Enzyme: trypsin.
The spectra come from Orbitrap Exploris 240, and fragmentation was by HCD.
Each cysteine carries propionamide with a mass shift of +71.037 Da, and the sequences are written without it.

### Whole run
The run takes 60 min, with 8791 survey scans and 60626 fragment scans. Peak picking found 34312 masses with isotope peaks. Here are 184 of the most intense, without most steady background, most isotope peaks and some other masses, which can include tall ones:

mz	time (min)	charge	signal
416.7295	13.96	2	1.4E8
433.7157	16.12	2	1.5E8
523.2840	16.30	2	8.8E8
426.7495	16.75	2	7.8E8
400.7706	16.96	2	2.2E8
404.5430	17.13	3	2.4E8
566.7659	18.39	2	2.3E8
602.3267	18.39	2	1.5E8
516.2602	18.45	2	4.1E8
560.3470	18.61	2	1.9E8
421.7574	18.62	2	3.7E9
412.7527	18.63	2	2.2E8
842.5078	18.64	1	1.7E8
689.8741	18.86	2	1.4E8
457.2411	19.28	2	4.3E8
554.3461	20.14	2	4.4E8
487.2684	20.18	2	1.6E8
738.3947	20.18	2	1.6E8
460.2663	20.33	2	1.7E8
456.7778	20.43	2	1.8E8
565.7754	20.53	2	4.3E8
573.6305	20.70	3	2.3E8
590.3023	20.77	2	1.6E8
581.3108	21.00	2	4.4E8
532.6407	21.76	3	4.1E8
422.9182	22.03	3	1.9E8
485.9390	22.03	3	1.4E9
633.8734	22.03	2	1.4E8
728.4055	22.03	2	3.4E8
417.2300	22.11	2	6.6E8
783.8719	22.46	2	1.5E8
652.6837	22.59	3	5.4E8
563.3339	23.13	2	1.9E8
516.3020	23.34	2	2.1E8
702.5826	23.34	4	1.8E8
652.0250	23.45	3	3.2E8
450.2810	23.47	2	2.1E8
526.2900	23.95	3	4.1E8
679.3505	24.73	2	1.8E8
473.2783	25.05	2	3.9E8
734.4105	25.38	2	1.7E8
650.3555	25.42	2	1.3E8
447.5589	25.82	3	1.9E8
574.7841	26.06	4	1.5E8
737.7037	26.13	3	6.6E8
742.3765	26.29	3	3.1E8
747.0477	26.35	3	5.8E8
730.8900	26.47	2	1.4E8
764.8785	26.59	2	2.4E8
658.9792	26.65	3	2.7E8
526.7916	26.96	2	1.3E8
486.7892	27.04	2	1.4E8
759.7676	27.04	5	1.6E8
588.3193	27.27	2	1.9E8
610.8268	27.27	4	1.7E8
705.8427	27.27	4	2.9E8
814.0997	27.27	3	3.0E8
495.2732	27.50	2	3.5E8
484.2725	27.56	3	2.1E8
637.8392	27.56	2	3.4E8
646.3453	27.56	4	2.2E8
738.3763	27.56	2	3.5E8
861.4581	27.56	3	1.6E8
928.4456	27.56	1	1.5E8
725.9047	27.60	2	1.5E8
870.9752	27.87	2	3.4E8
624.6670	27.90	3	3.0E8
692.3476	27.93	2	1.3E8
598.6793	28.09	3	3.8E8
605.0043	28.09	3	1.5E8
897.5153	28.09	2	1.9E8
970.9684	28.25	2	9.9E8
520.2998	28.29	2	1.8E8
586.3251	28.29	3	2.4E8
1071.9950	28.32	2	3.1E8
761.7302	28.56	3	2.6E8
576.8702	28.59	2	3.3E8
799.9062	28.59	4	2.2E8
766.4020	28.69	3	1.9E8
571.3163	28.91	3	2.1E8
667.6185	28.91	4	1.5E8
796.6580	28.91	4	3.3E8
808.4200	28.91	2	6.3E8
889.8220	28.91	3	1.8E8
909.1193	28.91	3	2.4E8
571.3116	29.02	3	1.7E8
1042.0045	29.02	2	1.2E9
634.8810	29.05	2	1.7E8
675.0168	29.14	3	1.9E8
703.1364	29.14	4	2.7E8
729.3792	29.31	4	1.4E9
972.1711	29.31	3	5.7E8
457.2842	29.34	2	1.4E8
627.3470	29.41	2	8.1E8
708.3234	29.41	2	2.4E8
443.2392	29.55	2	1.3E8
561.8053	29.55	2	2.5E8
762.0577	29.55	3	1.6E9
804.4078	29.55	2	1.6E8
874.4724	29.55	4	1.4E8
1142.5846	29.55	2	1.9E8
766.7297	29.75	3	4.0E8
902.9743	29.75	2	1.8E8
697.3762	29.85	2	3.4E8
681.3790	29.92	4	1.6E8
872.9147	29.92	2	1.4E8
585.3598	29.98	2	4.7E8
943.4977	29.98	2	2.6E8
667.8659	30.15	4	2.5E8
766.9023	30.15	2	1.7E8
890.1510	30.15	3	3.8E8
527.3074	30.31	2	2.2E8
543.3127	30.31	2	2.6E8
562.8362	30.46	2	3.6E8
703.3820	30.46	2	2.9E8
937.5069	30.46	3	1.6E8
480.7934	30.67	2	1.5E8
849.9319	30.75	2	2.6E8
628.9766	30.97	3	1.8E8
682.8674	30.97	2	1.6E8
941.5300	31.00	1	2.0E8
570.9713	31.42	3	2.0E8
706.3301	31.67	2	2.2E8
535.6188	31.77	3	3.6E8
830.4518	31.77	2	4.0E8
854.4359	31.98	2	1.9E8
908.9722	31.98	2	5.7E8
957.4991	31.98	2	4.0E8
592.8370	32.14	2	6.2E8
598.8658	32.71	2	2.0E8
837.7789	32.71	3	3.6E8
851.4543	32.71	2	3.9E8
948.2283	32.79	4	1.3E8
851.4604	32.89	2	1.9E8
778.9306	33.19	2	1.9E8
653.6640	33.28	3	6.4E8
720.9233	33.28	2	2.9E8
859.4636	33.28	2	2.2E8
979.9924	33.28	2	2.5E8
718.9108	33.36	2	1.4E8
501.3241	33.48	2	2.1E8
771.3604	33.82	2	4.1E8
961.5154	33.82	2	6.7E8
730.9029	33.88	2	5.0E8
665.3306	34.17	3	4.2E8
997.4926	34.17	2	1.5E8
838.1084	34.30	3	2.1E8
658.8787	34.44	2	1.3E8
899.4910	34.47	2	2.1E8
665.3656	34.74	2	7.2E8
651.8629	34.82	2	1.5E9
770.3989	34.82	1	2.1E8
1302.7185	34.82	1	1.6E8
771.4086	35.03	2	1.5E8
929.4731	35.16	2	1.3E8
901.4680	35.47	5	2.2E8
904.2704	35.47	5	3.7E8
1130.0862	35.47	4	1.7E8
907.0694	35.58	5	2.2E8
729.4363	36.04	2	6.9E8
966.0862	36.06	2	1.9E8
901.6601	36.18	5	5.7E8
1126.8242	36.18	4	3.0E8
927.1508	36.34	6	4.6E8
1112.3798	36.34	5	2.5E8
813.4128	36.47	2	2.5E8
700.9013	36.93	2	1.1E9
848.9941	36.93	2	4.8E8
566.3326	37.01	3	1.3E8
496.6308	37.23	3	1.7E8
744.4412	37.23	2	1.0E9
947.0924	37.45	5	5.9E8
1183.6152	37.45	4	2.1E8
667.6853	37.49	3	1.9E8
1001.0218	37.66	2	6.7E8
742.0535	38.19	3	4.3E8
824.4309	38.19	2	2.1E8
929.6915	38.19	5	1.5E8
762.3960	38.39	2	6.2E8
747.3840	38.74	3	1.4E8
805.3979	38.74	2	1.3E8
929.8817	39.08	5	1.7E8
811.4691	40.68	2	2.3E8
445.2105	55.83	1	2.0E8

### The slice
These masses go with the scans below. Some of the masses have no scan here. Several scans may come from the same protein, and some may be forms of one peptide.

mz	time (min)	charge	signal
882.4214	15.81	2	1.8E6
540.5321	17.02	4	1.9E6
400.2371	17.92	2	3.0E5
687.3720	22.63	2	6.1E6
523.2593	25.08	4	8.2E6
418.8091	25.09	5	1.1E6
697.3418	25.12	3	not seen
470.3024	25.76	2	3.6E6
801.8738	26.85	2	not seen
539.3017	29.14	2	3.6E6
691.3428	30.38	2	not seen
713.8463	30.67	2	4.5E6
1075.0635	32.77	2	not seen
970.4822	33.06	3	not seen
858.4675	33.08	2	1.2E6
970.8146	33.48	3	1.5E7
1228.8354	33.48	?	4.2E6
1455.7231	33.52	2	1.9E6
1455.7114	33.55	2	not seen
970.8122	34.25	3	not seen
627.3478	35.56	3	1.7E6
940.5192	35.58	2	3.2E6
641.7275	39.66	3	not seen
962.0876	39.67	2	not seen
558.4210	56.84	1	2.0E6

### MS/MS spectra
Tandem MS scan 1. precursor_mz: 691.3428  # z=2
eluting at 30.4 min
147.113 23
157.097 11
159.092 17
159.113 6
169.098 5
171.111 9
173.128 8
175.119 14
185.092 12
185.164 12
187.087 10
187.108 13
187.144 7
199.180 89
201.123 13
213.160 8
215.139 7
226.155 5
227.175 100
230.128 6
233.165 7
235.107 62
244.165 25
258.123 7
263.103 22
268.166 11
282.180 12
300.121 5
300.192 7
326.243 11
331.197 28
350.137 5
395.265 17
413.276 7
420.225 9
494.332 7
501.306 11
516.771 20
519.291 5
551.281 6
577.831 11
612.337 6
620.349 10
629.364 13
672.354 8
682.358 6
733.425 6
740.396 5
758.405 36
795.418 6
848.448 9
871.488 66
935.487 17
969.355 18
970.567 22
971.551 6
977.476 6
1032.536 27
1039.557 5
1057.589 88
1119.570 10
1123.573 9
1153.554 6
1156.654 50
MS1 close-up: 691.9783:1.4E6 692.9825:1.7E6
Fragment matches: {"y1 +K": 147.11, "y3 +SW": 420.23, "y4 +V": 519.29, "y6 +LT": 733.43, "y7 +D": 848.45, "y8 +S": 935.49, "y9 +P": 1032.54, "y9++": 516.77, "y10 +S": 1119.57, "b2 +DF": 263.10, "b3 +S": 350.14, "y10-H2O++": 551.28, "a2": 235.11, "int(PSD)": 300.12, "imm W": 159.09}
Proposed peptides:
- DFSPSDLTVSWK: 0.90

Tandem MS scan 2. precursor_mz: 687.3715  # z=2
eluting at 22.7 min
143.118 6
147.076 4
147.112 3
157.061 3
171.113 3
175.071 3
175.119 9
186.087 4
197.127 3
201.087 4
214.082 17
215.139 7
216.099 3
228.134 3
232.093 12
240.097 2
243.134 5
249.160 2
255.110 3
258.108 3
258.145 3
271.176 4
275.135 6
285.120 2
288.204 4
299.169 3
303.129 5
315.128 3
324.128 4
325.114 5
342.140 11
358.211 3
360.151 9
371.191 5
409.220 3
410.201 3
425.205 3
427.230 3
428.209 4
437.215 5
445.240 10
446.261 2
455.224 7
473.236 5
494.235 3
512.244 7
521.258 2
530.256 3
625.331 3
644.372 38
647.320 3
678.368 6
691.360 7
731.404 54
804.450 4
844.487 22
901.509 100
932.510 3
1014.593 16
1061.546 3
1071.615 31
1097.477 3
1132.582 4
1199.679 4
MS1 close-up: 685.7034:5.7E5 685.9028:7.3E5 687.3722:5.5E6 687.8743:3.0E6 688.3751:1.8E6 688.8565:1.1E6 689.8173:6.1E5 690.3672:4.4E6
Fragment matches: {"y1 +R": 175.12, "y2 +L": 288.20, "y6": 644.37, "y7 +S": 731.40, "y8 +L": 844.49, "y9 +G": 901.51, "y10 +L": 1014.59, "y11 +G": 1071.62, "y13 +GA": 1199.68, "b2 +SS": 175.07, "b3 +G": 232.09, "b4 +A": 303.13, "b5 +G": 360.15, "b6 +L": 473.24, "b7 +G": 530.26, "y2-NH3": 271.18, "y3-NH3": 358.21, "b2-H2O": 157.06, "b3-H2O": 214.08, "b4-H2O": 285.12, "b5-H2O": 342.14, "b6-H2O": 455.22, "b7-H2O": 512.24, "b8-H2O": 625.33, "a2": 147.08, "a4": 275.14, "a6": 445.24, "precursor-H2O++": 678.37, "int(GL-CO)": 143.12, "int(GL)": 171.11, "int(GAG)": 186.09, "int(SGA)": 216.10, "int(GLG)": 228.13, "int(GLS)": 258.15, "int(GAGL)": 299.17}
Proposed peptides:
- SSGAGLGLSPTASLR: 0.99

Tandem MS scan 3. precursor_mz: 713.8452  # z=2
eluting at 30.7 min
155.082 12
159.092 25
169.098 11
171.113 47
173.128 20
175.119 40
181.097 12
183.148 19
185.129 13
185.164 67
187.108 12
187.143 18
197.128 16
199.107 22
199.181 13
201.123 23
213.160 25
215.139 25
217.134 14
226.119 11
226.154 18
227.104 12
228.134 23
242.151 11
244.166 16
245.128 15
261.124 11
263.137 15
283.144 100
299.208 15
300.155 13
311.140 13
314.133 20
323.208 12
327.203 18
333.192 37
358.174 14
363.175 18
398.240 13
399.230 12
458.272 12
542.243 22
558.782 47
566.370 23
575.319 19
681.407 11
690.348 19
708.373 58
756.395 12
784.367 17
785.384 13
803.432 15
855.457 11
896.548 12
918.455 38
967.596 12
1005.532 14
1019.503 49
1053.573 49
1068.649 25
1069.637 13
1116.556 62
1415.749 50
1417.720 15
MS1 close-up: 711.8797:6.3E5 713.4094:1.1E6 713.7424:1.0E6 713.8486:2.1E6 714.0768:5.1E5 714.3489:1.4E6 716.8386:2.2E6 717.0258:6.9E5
Fragment matches: {"y2 +WK": 333.19, "y4 +IE": 575.32, "y5 +D": 690.35, "y6 +I": 803.43, "y7 +D": 918.46, "y8 +T": 1019.50, "y9 +P": 1116.56, "y9++": 558.78, "b2 +FY": 311.14, "a2": 283.14, "int(PTD)": 314.13, "int(PTDID)": 542.24, "imm W": 159.09}
Proposed peptides:
- FYPTDIDIEWK: 0.99

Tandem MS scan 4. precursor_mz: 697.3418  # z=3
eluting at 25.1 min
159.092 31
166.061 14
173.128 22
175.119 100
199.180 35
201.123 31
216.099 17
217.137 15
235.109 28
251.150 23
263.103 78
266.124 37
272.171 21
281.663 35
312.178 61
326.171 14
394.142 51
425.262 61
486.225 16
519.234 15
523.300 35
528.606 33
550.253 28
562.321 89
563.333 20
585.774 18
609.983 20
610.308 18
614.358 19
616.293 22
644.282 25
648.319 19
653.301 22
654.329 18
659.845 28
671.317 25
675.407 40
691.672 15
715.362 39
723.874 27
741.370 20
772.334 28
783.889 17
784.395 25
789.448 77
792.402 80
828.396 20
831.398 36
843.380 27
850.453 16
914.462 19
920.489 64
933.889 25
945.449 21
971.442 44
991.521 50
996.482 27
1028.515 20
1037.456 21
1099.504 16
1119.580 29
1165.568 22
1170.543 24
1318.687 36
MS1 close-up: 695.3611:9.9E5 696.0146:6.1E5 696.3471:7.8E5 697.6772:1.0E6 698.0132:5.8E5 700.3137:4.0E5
Fragment matches: {"y1 +R": 175.12, "y2 +H": 312.18, "y3 +L": 425.26, "y4 +H": 562.32, "y4++": 281.66, "y5 +L": 675.41, "y6 +N": 789.45, "y7 +M": 920.49, "y8 +A": 991.52, "y9 +Q": 1119.58, "y11 +AQ": 1318.69, "y11++": 659.85, "y12++ +Q": 723.87, "y13++ +H": 792.40, "y15++ +MI": 914.46, "y15+++": 609.98, "y16+++ +D": 648.32, "b2 +FD": 263.10, "b3 +M": 394.14, "b5 +IH": 644.28, "b7 +QA": 843.38, "b8 +Q": 971.44, "b8++": 486.23, "b9 +Q": 1099.50, "b9++": 550.25, "b10 +A": 1170.54, "b10++": 585.77, "y12-NH3++": 715.36, "y13-NH3++": 783.89, "a2": 235.11, "a5": 616.29, "precursor-NH3+++": 691.67, "int(IH)": 251.15, "int(HQ)": 266.12, "y13-NH3++ 13C": 784.40}
Proposed peptides:
- FDMIHQAQQAMNLHLHR: 0.99

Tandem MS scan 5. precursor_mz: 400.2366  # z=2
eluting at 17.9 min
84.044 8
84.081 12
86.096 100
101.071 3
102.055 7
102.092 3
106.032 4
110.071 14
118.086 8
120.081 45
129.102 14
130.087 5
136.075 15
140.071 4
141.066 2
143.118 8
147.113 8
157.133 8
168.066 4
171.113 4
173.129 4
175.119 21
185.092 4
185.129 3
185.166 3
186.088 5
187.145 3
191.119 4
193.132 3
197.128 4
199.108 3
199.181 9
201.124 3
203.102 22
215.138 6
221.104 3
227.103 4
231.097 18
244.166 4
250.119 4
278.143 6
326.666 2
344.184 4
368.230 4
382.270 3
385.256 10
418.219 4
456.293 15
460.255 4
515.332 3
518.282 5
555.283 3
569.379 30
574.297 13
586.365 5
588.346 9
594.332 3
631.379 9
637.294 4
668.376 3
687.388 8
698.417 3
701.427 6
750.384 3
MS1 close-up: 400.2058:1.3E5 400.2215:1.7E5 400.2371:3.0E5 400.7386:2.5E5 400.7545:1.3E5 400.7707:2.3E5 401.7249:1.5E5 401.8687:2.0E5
Fragment matches: {"y1 +R": 175.12, "y4 +PAL": 456.29, "y5 +L": 569.38, "y6 +E": 698.42, "b2 +TE": 231.10, "b3 +L": 344.18, "a2": 203.10, "imm E-H2O": 84.04, "imm L/I": 86.10, "imm E": 102.06}
Proposed peptides:
- TELPALR: 0.65
- TELAPLR: 0.25

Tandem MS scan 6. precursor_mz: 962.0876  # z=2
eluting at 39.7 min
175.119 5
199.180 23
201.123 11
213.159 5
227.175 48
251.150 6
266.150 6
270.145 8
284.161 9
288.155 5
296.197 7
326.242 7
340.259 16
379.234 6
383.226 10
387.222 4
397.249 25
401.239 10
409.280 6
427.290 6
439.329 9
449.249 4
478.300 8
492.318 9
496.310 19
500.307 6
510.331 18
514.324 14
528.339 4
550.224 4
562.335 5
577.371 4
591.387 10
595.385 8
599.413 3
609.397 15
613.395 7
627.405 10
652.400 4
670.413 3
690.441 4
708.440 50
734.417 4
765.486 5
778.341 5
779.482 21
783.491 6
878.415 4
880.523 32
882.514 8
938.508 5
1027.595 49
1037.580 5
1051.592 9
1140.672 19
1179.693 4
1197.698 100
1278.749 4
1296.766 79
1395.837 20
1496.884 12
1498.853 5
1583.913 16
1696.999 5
Fragment matches: {"y6": 708.44, "y7 +A": 779.48, "y8 +T": 880.52, "y9 +F": 1027.60, "y10 +L": 1140.67, "y11 +G": 1197.70, "y12 +V": 1296.77, "y13 +V": 1395.84, "y14 +T": 1496.88, "y15 +S": 1583.91, "y16 +L": 1697.00, "b2 +LL": 227.18, "b3 +L": 340.26, "b4 +S": 427.29, "b5 +T": 528.34, "b6 +V": 627.41, "b8 +VG": 783.49, "y10-NH3++": 562.34, "y11-H2O": 1179.69, "y12-H2O": 1278.75, "b4-H2O": 409.28, "b6-H2O": 609.40, "b8-H2O": 765.49, "a2": 199.18, "a6": 599.41, "int(LS)": 201.12, "int(LH)": 251.15, "int(TAP)": 270.15, "int(STV)": 288.16, "int(APTL)": 383.23, "int(STVV)": 387.22, "int(LSTV)": 401.24, "int(PTLH)": 449.25}
Proposed peptides:
- LLLSTVVGLFTAPTLHLK: 0.99

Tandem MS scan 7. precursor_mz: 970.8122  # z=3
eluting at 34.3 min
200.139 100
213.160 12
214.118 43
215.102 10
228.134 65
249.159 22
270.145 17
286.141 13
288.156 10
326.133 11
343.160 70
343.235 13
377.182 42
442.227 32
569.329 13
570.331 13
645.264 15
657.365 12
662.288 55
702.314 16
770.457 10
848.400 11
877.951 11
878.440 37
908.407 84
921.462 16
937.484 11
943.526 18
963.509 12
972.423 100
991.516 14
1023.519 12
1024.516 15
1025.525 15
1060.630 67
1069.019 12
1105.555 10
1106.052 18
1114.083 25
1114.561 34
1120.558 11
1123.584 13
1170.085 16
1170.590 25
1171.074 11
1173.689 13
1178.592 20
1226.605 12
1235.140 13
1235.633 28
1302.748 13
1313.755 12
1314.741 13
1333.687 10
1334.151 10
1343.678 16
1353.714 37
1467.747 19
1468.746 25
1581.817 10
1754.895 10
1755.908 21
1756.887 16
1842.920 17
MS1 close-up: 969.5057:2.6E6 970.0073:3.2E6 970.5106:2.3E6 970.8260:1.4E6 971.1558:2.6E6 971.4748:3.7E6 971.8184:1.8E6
Fragment matches: {"y5": 657.37, "y6 +I": 770.46, "y15": 1755.91, "y15++": 878.44, "y16 +S": 1842.92, "y18++ +MY": 1069.02, "b2 +NV": 214.12, "b3 +Y": 377.18, "b12-H2O": 1333.69}
Proposed peptides:
- NVYINGIMYSPVSN(deam)TNEKDIYSFLK: 0.40
- NVYINGIMYSPVSNTN(deam)EKDIYSFLK: 0.35
- NVYIN(deam)GIMYSPVSNTNEKDIYSFLK: 0.05
- something unlisted: 0.20

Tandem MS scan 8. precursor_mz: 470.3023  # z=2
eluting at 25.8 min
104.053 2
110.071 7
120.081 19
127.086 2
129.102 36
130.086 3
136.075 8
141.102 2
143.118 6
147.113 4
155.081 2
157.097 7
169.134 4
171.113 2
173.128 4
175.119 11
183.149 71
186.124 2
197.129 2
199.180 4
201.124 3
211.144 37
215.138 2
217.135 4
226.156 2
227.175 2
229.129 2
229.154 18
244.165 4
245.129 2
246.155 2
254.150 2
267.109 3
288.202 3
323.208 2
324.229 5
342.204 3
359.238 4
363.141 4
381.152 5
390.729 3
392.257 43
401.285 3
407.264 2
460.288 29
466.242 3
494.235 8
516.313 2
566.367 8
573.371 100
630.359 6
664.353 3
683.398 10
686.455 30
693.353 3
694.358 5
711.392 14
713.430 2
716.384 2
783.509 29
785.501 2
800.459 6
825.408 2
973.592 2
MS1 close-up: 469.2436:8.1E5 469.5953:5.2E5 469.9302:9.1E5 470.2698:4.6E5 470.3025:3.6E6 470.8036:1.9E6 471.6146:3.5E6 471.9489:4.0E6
Fragment matches: {"y1 +R": 175.12, "y2 +A": 246.16, "y3 +L": 359.24, "y4 +T": 460.29, "y5 +I": 573.37, "y6 +I": 686.46, "y7 +P": 783.51, "y7++": 392.26, "b2 +GV": 157.10, "b3 +P": 254.15, "y2-NH3": 229.13, "a2": 129.10, "a3": 226.16, "int(VP-CO)": 169.13, "int(PI-CO)": 183.15, "int(VP)": 197.13, "int(II-CO)": 199.18, "int(PI)": 211.14, "int(IT)": 215.14, "int(II)": 227.18, "int(PII)": 324.23}
Proposed peptides:
- GVPIITLAR: 0.99

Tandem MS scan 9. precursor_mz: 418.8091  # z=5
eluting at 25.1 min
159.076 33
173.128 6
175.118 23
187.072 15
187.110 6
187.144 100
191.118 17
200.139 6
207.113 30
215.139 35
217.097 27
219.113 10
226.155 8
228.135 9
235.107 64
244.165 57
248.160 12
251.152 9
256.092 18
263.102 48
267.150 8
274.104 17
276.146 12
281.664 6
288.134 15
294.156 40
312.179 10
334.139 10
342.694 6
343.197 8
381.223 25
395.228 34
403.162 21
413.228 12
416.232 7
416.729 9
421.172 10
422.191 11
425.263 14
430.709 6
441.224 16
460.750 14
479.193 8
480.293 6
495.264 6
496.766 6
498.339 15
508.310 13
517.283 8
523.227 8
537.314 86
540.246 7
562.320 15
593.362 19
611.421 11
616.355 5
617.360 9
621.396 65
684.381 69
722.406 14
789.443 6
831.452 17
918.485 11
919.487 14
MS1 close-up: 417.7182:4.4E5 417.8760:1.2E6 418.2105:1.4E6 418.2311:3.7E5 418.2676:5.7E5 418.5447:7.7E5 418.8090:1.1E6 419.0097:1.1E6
The same neutral mass as scan 4, in a different charge state and at about the same time. The peaks in common include scan 4's b2, y1, y2, y3, y4, y4++ and y6.
Fragment matches: {"y1 +R": 175.12, "y2 +H": 312.18, "y3 +L": 425.26, "y4 +H": 562.32, "y4++": 281.66, "y6 +NL": 789.44, "y6++": 395.23, "y7++ +M": 460.75, "b2 +FD": 263.10, "b7++": 422.19, "a2": 235.11}
Proposed peptides:
- FDMIHQAQQAMNLHLHR: 0.99

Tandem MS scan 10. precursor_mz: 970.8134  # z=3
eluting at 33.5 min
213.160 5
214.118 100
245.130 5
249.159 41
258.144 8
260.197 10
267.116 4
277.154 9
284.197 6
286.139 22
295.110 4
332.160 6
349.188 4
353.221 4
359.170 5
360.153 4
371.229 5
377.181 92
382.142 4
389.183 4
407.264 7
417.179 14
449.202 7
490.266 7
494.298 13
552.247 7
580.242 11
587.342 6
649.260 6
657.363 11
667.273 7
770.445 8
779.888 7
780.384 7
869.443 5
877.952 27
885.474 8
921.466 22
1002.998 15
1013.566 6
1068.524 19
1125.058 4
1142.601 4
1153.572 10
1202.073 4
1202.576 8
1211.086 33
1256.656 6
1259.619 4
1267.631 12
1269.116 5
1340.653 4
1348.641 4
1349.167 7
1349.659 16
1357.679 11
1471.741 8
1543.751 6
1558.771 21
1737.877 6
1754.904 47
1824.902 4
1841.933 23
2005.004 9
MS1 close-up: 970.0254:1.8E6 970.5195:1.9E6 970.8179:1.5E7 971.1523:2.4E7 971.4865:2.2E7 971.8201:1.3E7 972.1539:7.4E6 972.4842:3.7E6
Fragment matches: {"y2 +LK": 260.20, "y3 +F": 407.26, "y4 +S": 494.30, "y5 +Y": 657.36, "y6 +I": 770.45, "y7 +D": 885.47, "y8 +K": 1013.57, "y9 +E": 1142.60, "y10 +N": 1256.66, "y12 +NT": 1471.74, "y13 +S": 1558.77, "y13++": 779.89, "y15 +PV": 1754.90, "y15++": 877.95, "y16 +S": 1841.93, "y16++": 921.47, "y17 +Y": 2005.00, "y17++": 1003.00, "y18++ +M": 1068.52, "y19++ +I": 1125.06, "y20++ +G": 1153.57, "y21++ +N(deam)": 1211.09, "y22++ +I": 1267.63, "y23++ +Y": 1349.17, "b2 +NV": 214.12, "b3 +Y": 377.18, "b4 +I": 490.27, "y15-NH3": 1737.88, "y15-NH3++": 869.44, "y16-NH3": 1824.90, "y21-H2O++": 1202.07, "y21-NH3++": 1202.58, "b3-H2O": 359.17, "b3-NH3": 360.15, "a3": 349.19, "int(IM)": 245.13, "int(YI-CO)": 249.16, "int(EK)": 258.14, "int(MY-CO)": 267.12, "int(YI)": 277.15, "int(IN(deam)G)": 286.14, "int(MY)": 295.11, "int(MYS)": 382.14, "int(N(deam)GIM)": 417.18, "int(YIN(deam)G)": 449.20, "y13++ 13C": 780.38, "y23++ 13C": 1349.66}
Proposed peptides:
- NVYIN(deam)GIMYSPVSNTNEKDIYSFLK: 0.99

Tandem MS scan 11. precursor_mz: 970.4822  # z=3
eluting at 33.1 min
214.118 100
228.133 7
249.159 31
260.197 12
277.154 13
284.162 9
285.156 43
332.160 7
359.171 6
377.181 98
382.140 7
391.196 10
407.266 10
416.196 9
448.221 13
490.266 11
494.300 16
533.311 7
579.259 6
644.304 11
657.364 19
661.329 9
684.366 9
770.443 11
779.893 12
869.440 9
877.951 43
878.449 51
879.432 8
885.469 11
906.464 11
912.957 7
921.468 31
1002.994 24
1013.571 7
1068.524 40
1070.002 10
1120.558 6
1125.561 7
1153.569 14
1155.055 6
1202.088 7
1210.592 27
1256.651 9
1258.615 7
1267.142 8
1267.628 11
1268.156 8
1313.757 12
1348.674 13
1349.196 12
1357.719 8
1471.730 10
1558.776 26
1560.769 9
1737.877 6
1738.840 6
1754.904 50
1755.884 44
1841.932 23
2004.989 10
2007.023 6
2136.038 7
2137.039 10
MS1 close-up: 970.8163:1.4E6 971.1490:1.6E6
Compared with scan 10, this peptide measures about 0.99 Da lighter. Shared peaks include that scan's y13++, y15, y15++, y16, y16++, y17, y17++ and y20++. Moved by the same mass, divided by the ion's charge: that scan's y21++ to 1210.59, y22++ to 1267.14, y23++ to 1348.67.
Fragment matches: {"y2 +LK": 260.20, "y3 +F": 407.27, "y4 +S": 494.30, "y5 +Y": 657.36, "y6 +I": 770.44, "y7 +D": 885.47, "y8 +K": 1013.57, "y10 +NE": 1256.65, "y11 +T": 1357.72, "y12 +N": 1471.73, "y13 +S": 1558.78, "y13++": 779.89, "y15 +PV": 1754.90, "y15++": 877.95, "y16 +S": 1841.93, "y16++": 921.47, "y17 +Y": 2004.99, "y17++": 1002.99, "y18 +M": 2136.04, "y20++ +GI": 1153.57, "y21++ +N": 1210.59, "y22++ +I": 1267.14, "y23++ +Y": 1348.67, "b2 +NV": 214.12, "b3 +Y": 377.18, "b4 +I": 490.27, "b6 +NG": 661.33, "b9 +IMY": 1068.52, "y15-NH3": 1737.88, "y15-NH3++": 869.44, "y16-NH3++": 912.96, "y21-NH3++": 1202.09, "y22-NH3++": 1258.62, "b3-H2O": 359.17, "b6-NH3": 644.30, "int(IN)": 228.13, "int(YI-CO)": 249.16, "int(YI)": 277.15, "int(SPV)": 284.16, "int(ING)": 285.16, "int(YIN)": 391.20, "int(NGIM)": 416.20, "int(YING)": 448.22, "y15++ 13C": 878.45, "y18 13C": 2137.04}
Proposed peptides:
- NVYINGIMYSPVSNTNEKDIYSFLK: 0.99

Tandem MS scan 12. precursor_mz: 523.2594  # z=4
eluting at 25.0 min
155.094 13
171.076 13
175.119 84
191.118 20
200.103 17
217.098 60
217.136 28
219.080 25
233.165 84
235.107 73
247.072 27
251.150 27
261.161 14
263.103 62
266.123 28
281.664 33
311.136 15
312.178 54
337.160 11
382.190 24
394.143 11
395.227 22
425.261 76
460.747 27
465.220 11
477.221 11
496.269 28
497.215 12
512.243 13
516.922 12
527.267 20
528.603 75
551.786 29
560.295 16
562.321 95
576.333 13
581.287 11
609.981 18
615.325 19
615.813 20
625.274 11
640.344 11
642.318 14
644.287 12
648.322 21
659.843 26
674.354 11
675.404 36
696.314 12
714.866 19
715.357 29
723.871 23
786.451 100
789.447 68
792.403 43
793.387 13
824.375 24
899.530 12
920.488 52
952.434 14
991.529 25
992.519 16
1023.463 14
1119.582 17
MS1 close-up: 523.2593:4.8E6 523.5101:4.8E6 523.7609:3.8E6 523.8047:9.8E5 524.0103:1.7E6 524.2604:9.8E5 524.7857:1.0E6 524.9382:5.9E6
The same neutral mass as scan 9, at another charge and at about the same time. The peaks in common include scan 9's y1, y2, y3, y4, y4++, y6, y6++ and y7++.
Fragment matches: {"y1 +R": 175.12, "y2 +H": 312.18, "y3 +L": 425.26, "y4 +H": 562.32, "y4++": 281.66, "y5 +L": 675.40, "y6 +N": 789.45, "y6++": 395.23, "y7 +M": 920.49, "y7++": 460.75, "y8 +A": 991.53, "y8++": 496.27, "y9 +Q": 1119.58, "y9++": 560.30, "y11++ +AQ": 659.84, "y12++ +Q": 723.87, "y13++ +H": 792.40, "y13+++": 528.60, "y15+++ +MI": 609.98, "y16+++ +D": 648.32, "b2 +FD": 263.10, "b3 +M": 394.14, "b5 +IH": 644.29, "y9-NH3++": 551.79, "y10-NH3++": 615.81, "y12-NH3++": 715.36, "b8-H2O++": 477.22, "b14-H2O++": 824.38, "a2": 235.11, "int(QA)": 200.10, "int(IH)": 251.15, "int(HQ)": 266.12, "int(HQA)": 337.16, "int(MIH)": 382.19, "int(HQAQ)": 465.22, "int(DMIH)": 497.22}
Proposed peptides:
- FDMIHQAQQAMNLHLHR: 0.99

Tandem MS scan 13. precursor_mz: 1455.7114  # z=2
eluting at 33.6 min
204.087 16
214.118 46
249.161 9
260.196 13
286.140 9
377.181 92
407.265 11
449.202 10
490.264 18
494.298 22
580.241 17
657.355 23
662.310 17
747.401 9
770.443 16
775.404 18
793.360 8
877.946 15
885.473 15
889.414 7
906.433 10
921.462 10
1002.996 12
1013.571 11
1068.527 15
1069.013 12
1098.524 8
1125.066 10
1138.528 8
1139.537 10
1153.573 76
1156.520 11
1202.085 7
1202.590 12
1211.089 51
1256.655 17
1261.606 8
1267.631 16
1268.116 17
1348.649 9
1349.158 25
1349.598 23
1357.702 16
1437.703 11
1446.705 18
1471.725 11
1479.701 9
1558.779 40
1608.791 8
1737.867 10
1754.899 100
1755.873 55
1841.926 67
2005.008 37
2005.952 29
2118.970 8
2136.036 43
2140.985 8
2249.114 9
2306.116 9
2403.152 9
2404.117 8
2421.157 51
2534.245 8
Same neutral mass as scan 10, at another charge and at about the same time. The peaks in common include scan 10's y17, y17++, y18++, y19++, y20++, y21++, y22++ and y23++.
Fragment matches: {"y2 +LK": 260.20, "y3 +F": 407.27, "y4 +S": 494.30, "y5 +Y": 657.36, "y6 +I": 770.44, "y7 +D": 885.47, "y8 +K": 1013.57, "y10 +NE": 1256.66, "y11 +T": 1357.70, "y12 +N": 1471.73, "y13 +S": 1558.78, "y15 +PV": 1754.90, "y15++": 877.95, "y16 +S": 1841.93, "y16++": 921.46, "y17 +Y": 2005.01, "y17++": 1003.00, "y18 +M": 2136.04, "y18++": 1068.53, "y19 +I": 2249.11, "y19++": 1125.07, "y20 +G": 2306.12, "y20++": 1153.57, "y21 +N(deam)": 2421.16, "y21++": 1211.09, "y22 +I": 2534.25, "y22++": 1267.63, "y23++ +Y": 1349.16, "b2 +NV": 214.12, "b3 +Y": 377.18, "b4 +I": 490.26, "b6 +N(deam)G": 662.31, "b7 +I": 775.40, "b8 +M": 906.43, "b10 +YS": 1156.52, "b19": 2140.99, "y15-NH3": 1737.87, "y18-NH3": 2118.97, "y21-H2O": 2403.15, "y21-NH3": 2404.12, "y21-H2O++": 1202.09, "y21-NH3++": 1202.59, "b8-NH3": 889.41, "b10-H2O": 1138.53, "a7": 747.40, "precursor-H2O++": 1446.71, "int(IN(deam)G)": 286.14, "int(YIN(deam)G)": 449.20, "b10-H2O 13C": 1139.54}
Proposed peptides:
- NVYIN(deam)GIMYSPVSNTNEKDIYSFLK: 0.99

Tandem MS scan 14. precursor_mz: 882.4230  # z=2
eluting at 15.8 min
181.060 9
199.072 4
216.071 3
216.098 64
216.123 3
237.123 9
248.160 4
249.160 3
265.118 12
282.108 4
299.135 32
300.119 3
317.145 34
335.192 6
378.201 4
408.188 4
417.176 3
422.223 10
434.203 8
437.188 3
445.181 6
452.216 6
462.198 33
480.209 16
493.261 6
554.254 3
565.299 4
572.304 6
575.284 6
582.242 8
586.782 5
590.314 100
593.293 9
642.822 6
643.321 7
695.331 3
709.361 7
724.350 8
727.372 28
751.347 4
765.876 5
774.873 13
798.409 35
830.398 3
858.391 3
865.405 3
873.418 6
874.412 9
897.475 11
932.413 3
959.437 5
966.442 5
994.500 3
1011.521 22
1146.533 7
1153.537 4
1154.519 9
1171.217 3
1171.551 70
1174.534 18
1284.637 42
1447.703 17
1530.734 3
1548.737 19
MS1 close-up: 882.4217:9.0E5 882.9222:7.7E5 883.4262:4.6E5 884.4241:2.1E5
Fragment matches: {"y2 +TK": 248.16, "y3 +S": 335.19, "y4 +S": 422.22, "y5 +A": 493.26, "y6 +P": 590.31, "y7 +H": 727.37, "y8 +A": 798.41, "y9 +V": 897.48, "y10 +N": 1011.52, "y11++ +C": 593.29, "y12 +V": 1284.64, "y12++": 642.82, "y13 +Y": 1447.70, "y13++": 724.35, "y14 +T": 1548.74, "y14++": 774.87, "b2 +SQ": 216.10, "b3 +T": 317.15, "b4 +Y": 480.21, "b8": 966.44, "b10 +AH": 1174.53, "y6-H2O": 572.30, "y7-H2O": 709.36, "y10-NH3": 994.50, "y14-H2O": 1530.73, "y14-H2O++": 765.88, "y15-NH3++": 830.40, "b2-NH3": 199.07, "b3-H2O": 299.14, "b3-NH3": 300.12, "b4-H2O": 462.20, "a4": 452.22, "a10": 1146.53, "precursor-H2O++": 873.42, "int(TY-CO)": 237.12, "int(TY)": 265.12, "int(YVC)": 437.19, "y12++ 13C": 643.32}
Proposed peptides:
- SQTYVCNVAHPASSTK: 0.75
- something unlisted: 0.25

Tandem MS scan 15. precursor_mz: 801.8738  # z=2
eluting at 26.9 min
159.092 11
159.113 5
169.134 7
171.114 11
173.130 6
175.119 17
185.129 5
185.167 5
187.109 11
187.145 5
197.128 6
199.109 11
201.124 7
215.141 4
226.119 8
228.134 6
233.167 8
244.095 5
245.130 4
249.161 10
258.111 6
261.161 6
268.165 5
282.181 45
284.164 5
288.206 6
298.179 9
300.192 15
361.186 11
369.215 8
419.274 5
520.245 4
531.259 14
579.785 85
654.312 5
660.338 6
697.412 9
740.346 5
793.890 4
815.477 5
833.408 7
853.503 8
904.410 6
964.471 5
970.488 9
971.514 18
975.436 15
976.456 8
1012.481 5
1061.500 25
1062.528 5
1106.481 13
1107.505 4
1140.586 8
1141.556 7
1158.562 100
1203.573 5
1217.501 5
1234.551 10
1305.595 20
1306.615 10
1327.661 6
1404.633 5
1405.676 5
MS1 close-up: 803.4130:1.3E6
Fragment matches: {"y1 +R": 175.12, "y3 +GE": 361.19, "y6 +AID": 660.34, "y8 +ED": 904.41, "y9 +A": 975.44, "y10 +M": 1106.48, "y11 +Q": 1234.55, "y12 +A": 1305.60, "y13 +V": 1404.63, "b2 +TP": 199.11, "b3 +V": 298.18, "b4 +A": 369.22, "y11-NH3": 1217.50, "a2": 171.11, "int(PVA)": 268.17}
Proposed peptides:
- TPVAQMAEDAIDGER: 0.99

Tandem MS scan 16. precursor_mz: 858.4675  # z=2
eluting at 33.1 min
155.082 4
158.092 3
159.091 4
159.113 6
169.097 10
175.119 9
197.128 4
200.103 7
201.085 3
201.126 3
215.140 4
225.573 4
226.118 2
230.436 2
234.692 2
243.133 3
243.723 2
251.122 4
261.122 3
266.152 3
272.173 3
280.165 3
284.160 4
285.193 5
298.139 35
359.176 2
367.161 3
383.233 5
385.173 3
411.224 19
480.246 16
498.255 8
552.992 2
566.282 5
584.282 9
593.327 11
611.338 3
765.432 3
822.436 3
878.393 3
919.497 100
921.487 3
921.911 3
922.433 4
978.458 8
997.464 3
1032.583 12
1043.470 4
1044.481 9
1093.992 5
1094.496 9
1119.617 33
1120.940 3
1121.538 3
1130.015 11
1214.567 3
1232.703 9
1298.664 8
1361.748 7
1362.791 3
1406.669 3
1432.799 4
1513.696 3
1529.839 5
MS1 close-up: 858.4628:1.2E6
Fragment matches: {"y1 +R": 175.12, "y8": 822.44, "y9 +P": 919.50, "y10 +I": 1032.58, "y11 +S": 1119.62, "y12 +I": 1232.70, "y13 +E": 1361.75, "y14 +A": 1432.80, "y15 +P": 1529.84, "y15++": 765.43, "b3 +SVP": 284.16, "y1-NH3": 158.09, "b2-H2O": 169.10, "b3-H2O": 266.15, "a2": 159.11, "int(VP)": 197.13, "int(AE)": 201.09, "int(IS)": 201.13, "int(LT)": 215.14, "int(EI)": 243.13, "int(PAE)": 298.14, "int(PAEI)": 411.22, "int(PAEIS)": 498.26, "int(PAEISI)": 611.34}
Proposed peptides:
- SVPAEISIPSFGALTAR: 0.98

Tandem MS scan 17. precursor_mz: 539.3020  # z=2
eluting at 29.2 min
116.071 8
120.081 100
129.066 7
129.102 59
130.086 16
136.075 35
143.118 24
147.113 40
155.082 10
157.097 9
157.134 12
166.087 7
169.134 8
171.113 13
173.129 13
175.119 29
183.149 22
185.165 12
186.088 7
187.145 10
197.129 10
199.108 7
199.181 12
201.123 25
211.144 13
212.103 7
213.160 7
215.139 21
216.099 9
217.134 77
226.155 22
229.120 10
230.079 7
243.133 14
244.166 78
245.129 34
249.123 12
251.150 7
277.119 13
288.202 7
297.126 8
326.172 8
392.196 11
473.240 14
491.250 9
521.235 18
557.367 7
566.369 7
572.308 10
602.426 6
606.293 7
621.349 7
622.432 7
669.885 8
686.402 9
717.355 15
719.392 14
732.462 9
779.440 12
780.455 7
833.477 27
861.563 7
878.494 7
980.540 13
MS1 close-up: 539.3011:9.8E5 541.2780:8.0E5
Fragment matches: {"y1 +K": 147.11, "y2 +P": 244.17, "y5 +ITV": 557.37, "y6 +E": 686.40, "y7 +F": 833.48, "y8 +F": 980.54, "b2 +PF": 245.13, "b3 +F": 392.20, "b4 +E": 521.24, "y1-H2O": 129.10, "y1-NH3": 130.09, "y2-H2O": 226.16, "b6-H2O": 717.36, "a2": 217.13, "int(VP-CO)": 169.13, "int(TV-CO)": 173.13, "int(IT-CO)": 187.15, "int(VP)": 197.13, "int(TV)": 201.12, "int(IT)": 215.14, "int(EI)": 243.13, "int(FE-CO)": 249.12, "int(FE)": 277.12, "int(FEIT)": 491.25, "imm F": 120.08}
Proposed peptides:
- PFFEITVPK: 0.99

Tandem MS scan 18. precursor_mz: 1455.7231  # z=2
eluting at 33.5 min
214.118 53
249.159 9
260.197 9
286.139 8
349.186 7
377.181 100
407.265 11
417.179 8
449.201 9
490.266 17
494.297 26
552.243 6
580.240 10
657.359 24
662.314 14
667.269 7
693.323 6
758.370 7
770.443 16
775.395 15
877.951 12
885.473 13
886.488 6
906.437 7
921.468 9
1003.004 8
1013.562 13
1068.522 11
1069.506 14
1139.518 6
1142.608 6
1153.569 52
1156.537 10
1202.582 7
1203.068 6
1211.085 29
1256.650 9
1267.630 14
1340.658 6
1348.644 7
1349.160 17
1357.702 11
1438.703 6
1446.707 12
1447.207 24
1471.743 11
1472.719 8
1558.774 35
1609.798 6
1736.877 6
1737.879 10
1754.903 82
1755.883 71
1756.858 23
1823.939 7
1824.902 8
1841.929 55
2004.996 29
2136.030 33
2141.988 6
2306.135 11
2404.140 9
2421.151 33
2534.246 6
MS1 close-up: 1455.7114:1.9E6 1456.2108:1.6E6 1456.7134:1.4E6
The same neutral mass as scan 10, in a different charge state and at about the same time. Shared peaks include that scan's y16++, y17, y17++, y18++, y20++, y21++, y22++ and y23++.
Fragment matches: {"y2 +LK": 260.20, "y3 +F": 407.27, "y4 +S": 494.30, "y5 +Y": 657.36, "y6 +I": 770.44, "y7 +D": 885.47, "y8 +K": 1013.56, "y9 +E": 1142.61, "y10 +N": 1256.65, "y11 +T": 1357.70, "y12 +N": 1471.74, "y13 +S": 1558.77, "y15 +PV": 1754.90, "y15++": 877.95, "y16 +S": 1841.93, "y16++": 921.47, "y17 +Y": 2005.00, "y17++": 1003.00, "y18 +M": 2136.03, "y18++": 1068.52, "y20 +GI": 2306.14, "y20++": 1153.57, "y21 +N(deam)": 2421.15, "y21++": 1211.09, "y22 +I": 2534.25, "y22++": 1267.63, "y23++ +Y": 1349.16, "b2 +NV": 214.12, "b3 +Y": 377.18, "b4 +I": 490.27, "b6 +N(deam)G": 662.31, "b7 +I": 775.40, "b8 +M": 906.44, "b9 +Y": 1069.51, "b10 +S": 1156.54, "y15-H2O": 1736.88, "y15-NH3": 1737.88, "y16-NH3": 1824.90, "y21-NH3": 2404.14, "y21-NH3++": 1202.58, "b7-NH3": 758.37, "b10-NH3": 1139.52, "a3": 349.19, "precursor-H2O++": 1446.71, "precursor-NH3++": 1447.21, "int(IN(deam)G)": 286.14, "int(N(deam)GIM)": 417.18, "int(YIN(deam)G)": 449.20}
Proposed peptides:
- NVYIN(deam)GIMYSPVSNTNEKDIYSFLK: 0.90

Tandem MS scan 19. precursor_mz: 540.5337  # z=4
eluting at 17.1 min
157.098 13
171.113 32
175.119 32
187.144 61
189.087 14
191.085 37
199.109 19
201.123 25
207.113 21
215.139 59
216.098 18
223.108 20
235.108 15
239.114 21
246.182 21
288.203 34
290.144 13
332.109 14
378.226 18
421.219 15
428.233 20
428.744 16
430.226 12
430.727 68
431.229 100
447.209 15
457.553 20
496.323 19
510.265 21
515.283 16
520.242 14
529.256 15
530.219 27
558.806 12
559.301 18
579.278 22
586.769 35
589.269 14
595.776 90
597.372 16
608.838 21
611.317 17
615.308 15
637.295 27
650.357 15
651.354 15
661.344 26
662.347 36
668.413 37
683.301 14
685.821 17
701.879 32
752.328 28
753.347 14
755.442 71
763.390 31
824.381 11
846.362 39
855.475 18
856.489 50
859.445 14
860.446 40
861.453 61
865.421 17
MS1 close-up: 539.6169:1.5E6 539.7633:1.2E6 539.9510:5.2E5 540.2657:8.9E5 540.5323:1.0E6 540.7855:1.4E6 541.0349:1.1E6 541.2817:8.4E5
Fragment matches: {"y2 +VK": 246.18, "y4 +HI": 496.32, "y5 +T": 597.37, "y6 +A": 668.41, "y7 +S": 755.44, "y7++": 378.23, "y8 +T": 856.49, "y8++": 428.74, "b2 +LT": 215.14, "b6": 661.34, "b8 +PT": 859.45, "b8++": 430.23, "b11++ +SED": 595.78, "b8-H2O++": 421.22, "b10-H2O++": 529.26, "b11-H2O++": 586.77, "a2": 187.14, "int(SED)": 332.11, "int(TAHH)": 447.21}
Proposed peptides:
- LTAHHTPTSEDLTSATHIVK: 0.99

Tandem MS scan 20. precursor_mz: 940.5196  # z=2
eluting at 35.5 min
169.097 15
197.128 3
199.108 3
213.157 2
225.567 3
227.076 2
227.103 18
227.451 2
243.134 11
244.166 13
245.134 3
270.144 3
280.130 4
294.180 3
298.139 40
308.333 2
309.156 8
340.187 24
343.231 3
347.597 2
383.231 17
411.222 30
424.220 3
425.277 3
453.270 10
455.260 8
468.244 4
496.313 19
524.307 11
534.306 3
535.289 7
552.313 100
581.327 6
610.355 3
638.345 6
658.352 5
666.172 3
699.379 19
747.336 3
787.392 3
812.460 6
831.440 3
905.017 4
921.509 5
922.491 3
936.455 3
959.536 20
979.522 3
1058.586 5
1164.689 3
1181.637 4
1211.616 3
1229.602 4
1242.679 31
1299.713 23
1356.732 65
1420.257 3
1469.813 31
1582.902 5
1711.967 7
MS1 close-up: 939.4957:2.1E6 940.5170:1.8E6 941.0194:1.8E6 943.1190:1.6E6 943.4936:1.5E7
Fragment matches: {"y2 +PK": 244.17, "y4 +PN": 455.26, "y5 +P": 552.31, "y6 +F": 699.38, "y7 +I": 812.46, "y8 +F": 959.54, "y9 +V": 1058.59, "y11 +PS": 1242.68, "y12 +G": 1299.71, "y13 +G": 1356.73, "y14 +L": 1469.81, "y15 +L": 1582.90, "y16 +E": 1711.97, "y17++ +P": 905.02, "b2 +AP": 169.10, "b3 +E": 298.14, "b4 +L": 411.22, "b5 +L": 524.31, "b6 +G": 581.33, "b7 +G": 638.35, "b10 +PSV": 921.51, "b12 +FI": 1181.64, "y5-NH3": 535.29, "b3-H2O": 280.13, "a3": 270.14, "a4": 383.23, "a5": 496.31, "a7": 610.36, "int(PE-CO)": 199.11, "int(PE)": 227.10, "int(EL)": 243.13, "int(PPN)": 309.16, "int(PEL)": 340.19, "int(PELL)": 453.27}
Proposed peptides:
- APELLGGPSVFIFPPNPK: 0.99

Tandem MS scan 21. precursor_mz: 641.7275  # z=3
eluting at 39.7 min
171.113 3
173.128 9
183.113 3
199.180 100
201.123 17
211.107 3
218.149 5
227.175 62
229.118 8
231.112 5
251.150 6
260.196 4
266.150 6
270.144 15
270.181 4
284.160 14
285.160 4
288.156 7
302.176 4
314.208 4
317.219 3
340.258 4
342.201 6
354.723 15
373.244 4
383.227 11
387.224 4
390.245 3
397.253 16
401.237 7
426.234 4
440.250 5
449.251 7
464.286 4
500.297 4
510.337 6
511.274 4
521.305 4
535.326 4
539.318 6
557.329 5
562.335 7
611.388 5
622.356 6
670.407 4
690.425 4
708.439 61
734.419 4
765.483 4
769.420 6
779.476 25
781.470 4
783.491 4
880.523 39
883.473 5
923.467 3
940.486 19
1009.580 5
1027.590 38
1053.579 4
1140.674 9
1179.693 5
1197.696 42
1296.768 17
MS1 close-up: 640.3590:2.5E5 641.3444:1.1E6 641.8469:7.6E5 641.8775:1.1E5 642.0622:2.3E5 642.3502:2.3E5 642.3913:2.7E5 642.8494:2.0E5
Same neutral mass as scan 6, at another charge and at about the same time. Shared peaks include that scan's b8, y6, y7, y8, y9, y10, y11 and y12.
Fragment matches: {"y2 +LK": 260.20, "y3 +H": 397.25, "y4 +L": 510.34, "y5 +T": 611.39, "y6 +P": 708.44, "y6++": 354.72, "y7 +A": 779.48, "y7++": 390.25, "y8 +T": 880.52, "y9 +F": 1027.59, "y10 +L": 1140.67, "y11 +G": 1197.70, "y12 +V": 1296.77, "b2 +LL": 227.18, "b3 +L": 340.26, "b8": 783.49, "y6-H2O": 690.43, "y9-H2O": 1009.58, "y11-H2O": 1179.69, "b8-H2O": 765.48, "a2": 199.18, "int(GL)": 171.11, "int(LS-CO)": 173.13, "int(LS-H2O)": 183.11, "int(LS)": 201.12, "int(LH)": 251.15, "int(TAP)": 270.14, "int(VGL)": 270.18, "int(STV)": 288.16, "int(LLS)": 314.21, "int(APTL)": 383.23, "int(STVV)": 387.22, "int(LSTV)": 401.24, "int(PTLH)": 449.25, "int(PTLHL)": 562.34}
Proposed peptides:
- LLLSTVVGLFTAPTLHLK: 0.99

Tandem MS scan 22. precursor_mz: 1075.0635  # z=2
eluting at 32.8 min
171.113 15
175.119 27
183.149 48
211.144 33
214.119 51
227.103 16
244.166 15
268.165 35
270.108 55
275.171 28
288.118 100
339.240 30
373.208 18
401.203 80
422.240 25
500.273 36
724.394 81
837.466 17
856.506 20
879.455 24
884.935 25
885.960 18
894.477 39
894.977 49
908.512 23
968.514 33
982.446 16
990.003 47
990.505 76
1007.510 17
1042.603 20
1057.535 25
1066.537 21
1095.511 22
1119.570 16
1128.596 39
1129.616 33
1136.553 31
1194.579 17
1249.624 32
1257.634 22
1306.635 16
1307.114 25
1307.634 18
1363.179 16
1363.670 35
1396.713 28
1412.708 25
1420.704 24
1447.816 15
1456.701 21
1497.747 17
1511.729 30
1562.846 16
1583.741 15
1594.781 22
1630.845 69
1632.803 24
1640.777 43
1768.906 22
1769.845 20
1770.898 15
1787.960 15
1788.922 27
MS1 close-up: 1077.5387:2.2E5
Fragment matches: {"y3 +GAK": 275.17, "y4 +F": 422.24, "y8": 879.46, "y9 +Q": 1007.51, "y10 +E": 1136.55, "y11 +L": 1249.62, "y12 +F": 1396.71, "y13 +D": 1511.73, "y14 +E": 1640.78, "y15++ +K": 884.94, "y17++ +PI": 990.00, "b2 +GL": 171.11, "b3 +P": 268.17, "y9-NH3": 990.51, "precursor-NH3++": 1066.54, "int(PIK)": 339.24}
Proposed peptides:
- GLPIKEDFLEQSEQLFGAK: 0.99

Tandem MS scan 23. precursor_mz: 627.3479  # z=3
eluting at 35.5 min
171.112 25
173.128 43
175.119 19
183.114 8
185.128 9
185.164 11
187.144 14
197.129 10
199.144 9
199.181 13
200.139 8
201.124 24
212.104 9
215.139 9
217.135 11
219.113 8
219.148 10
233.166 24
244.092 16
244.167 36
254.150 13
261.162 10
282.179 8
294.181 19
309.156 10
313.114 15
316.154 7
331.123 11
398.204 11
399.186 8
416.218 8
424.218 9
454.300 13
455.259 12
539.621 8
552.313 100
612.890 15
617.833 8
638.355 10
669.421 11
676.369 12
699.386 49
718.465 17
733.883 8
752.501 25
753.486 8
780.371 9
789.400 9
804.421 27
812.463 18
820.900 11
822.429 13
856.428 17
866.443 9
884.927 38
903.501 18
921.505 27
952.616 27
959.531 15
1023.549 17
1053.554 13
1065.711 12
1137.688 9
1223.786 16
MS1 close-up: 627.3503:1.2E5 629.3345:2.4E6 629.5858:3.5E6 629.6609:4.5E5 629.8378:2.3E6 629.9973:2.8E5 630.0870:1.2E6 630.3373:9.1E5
The same neutral mass as scan 20, in a different charge state and at about the same time. Recurring here: that scan's b7, b10, y2, y4, y5, y6, y7 and y8.
Fragment matches: {"y2 +PK": 244.17, "y4 +PN": 455.26, "y5 +P": 552.31, "y6 +F": 699.39, "y7 +I": 812.46, "y8 +F": 959.53, "b7": 638.36, "b9 +PS": 822.43, "b10 +V": 921.51, "b9-H2O": 804.42, "b10-H2O": 903.50, "int(GGP)": 212.10, "int(PPN)": 309.16}
Proposed peptides:
- APELLGGPSVFIFPPNPK: 0.90

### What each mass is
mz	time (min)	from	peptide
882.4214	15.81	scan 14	SQTYVCNVAHPASSTK (uncertain)
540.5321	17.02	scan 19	LTAHHTPTSEDLTSATHIVK
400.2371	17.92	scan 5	TELPALR (uncertain)
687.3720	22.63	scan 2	SSGAGLGLSPTASLR
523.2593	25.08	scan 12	FDMIHQAQQAMNLHLHR
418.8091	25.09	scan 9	FDMIHQAQQAMNLHLHR
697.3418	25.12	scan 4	FDMIHQAQQAMNLHLHR
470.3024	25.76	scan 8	GVPIITLAR
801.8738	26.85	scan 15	TPVAQMAEDAIDGER
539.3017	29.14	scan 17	PFFEITVPK
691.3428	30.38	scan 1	DFSPSDLTVSWK
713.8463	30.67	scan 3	FYPTDIDIEWK
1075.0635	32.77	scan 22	GLPIKEDFLEQSEQLFGAK
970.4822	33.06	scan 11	NVYINGIMYSPVSNTNEKDIYSFLK
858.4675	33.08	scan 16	SVPAEISIPSFGALTAR
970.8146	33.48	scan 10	NVYIN(deam)GIMYSPVSNTNEKDIYSFLK
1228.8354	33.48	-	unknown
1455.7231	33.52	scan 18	NVYIN(deam)GIMYSPVSNTNEKDIYSFLK
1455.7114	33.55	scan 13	NVYIN(deam)GIMYSPVSNTNEKDIYSFLK
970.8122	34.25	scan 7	NVYINGIMYSPVSN(deam)TNEKDIYSFLK (only a guess)
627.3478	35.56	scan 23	APELLGGPSVFIFPPNPK
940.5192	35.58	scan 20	APELLGGPSVFIFPPNPK
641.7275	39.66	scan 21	LLLSTVVGLFTAPTLHLK
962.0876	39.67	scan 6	LLLSTVVGLFTAPTLHLK
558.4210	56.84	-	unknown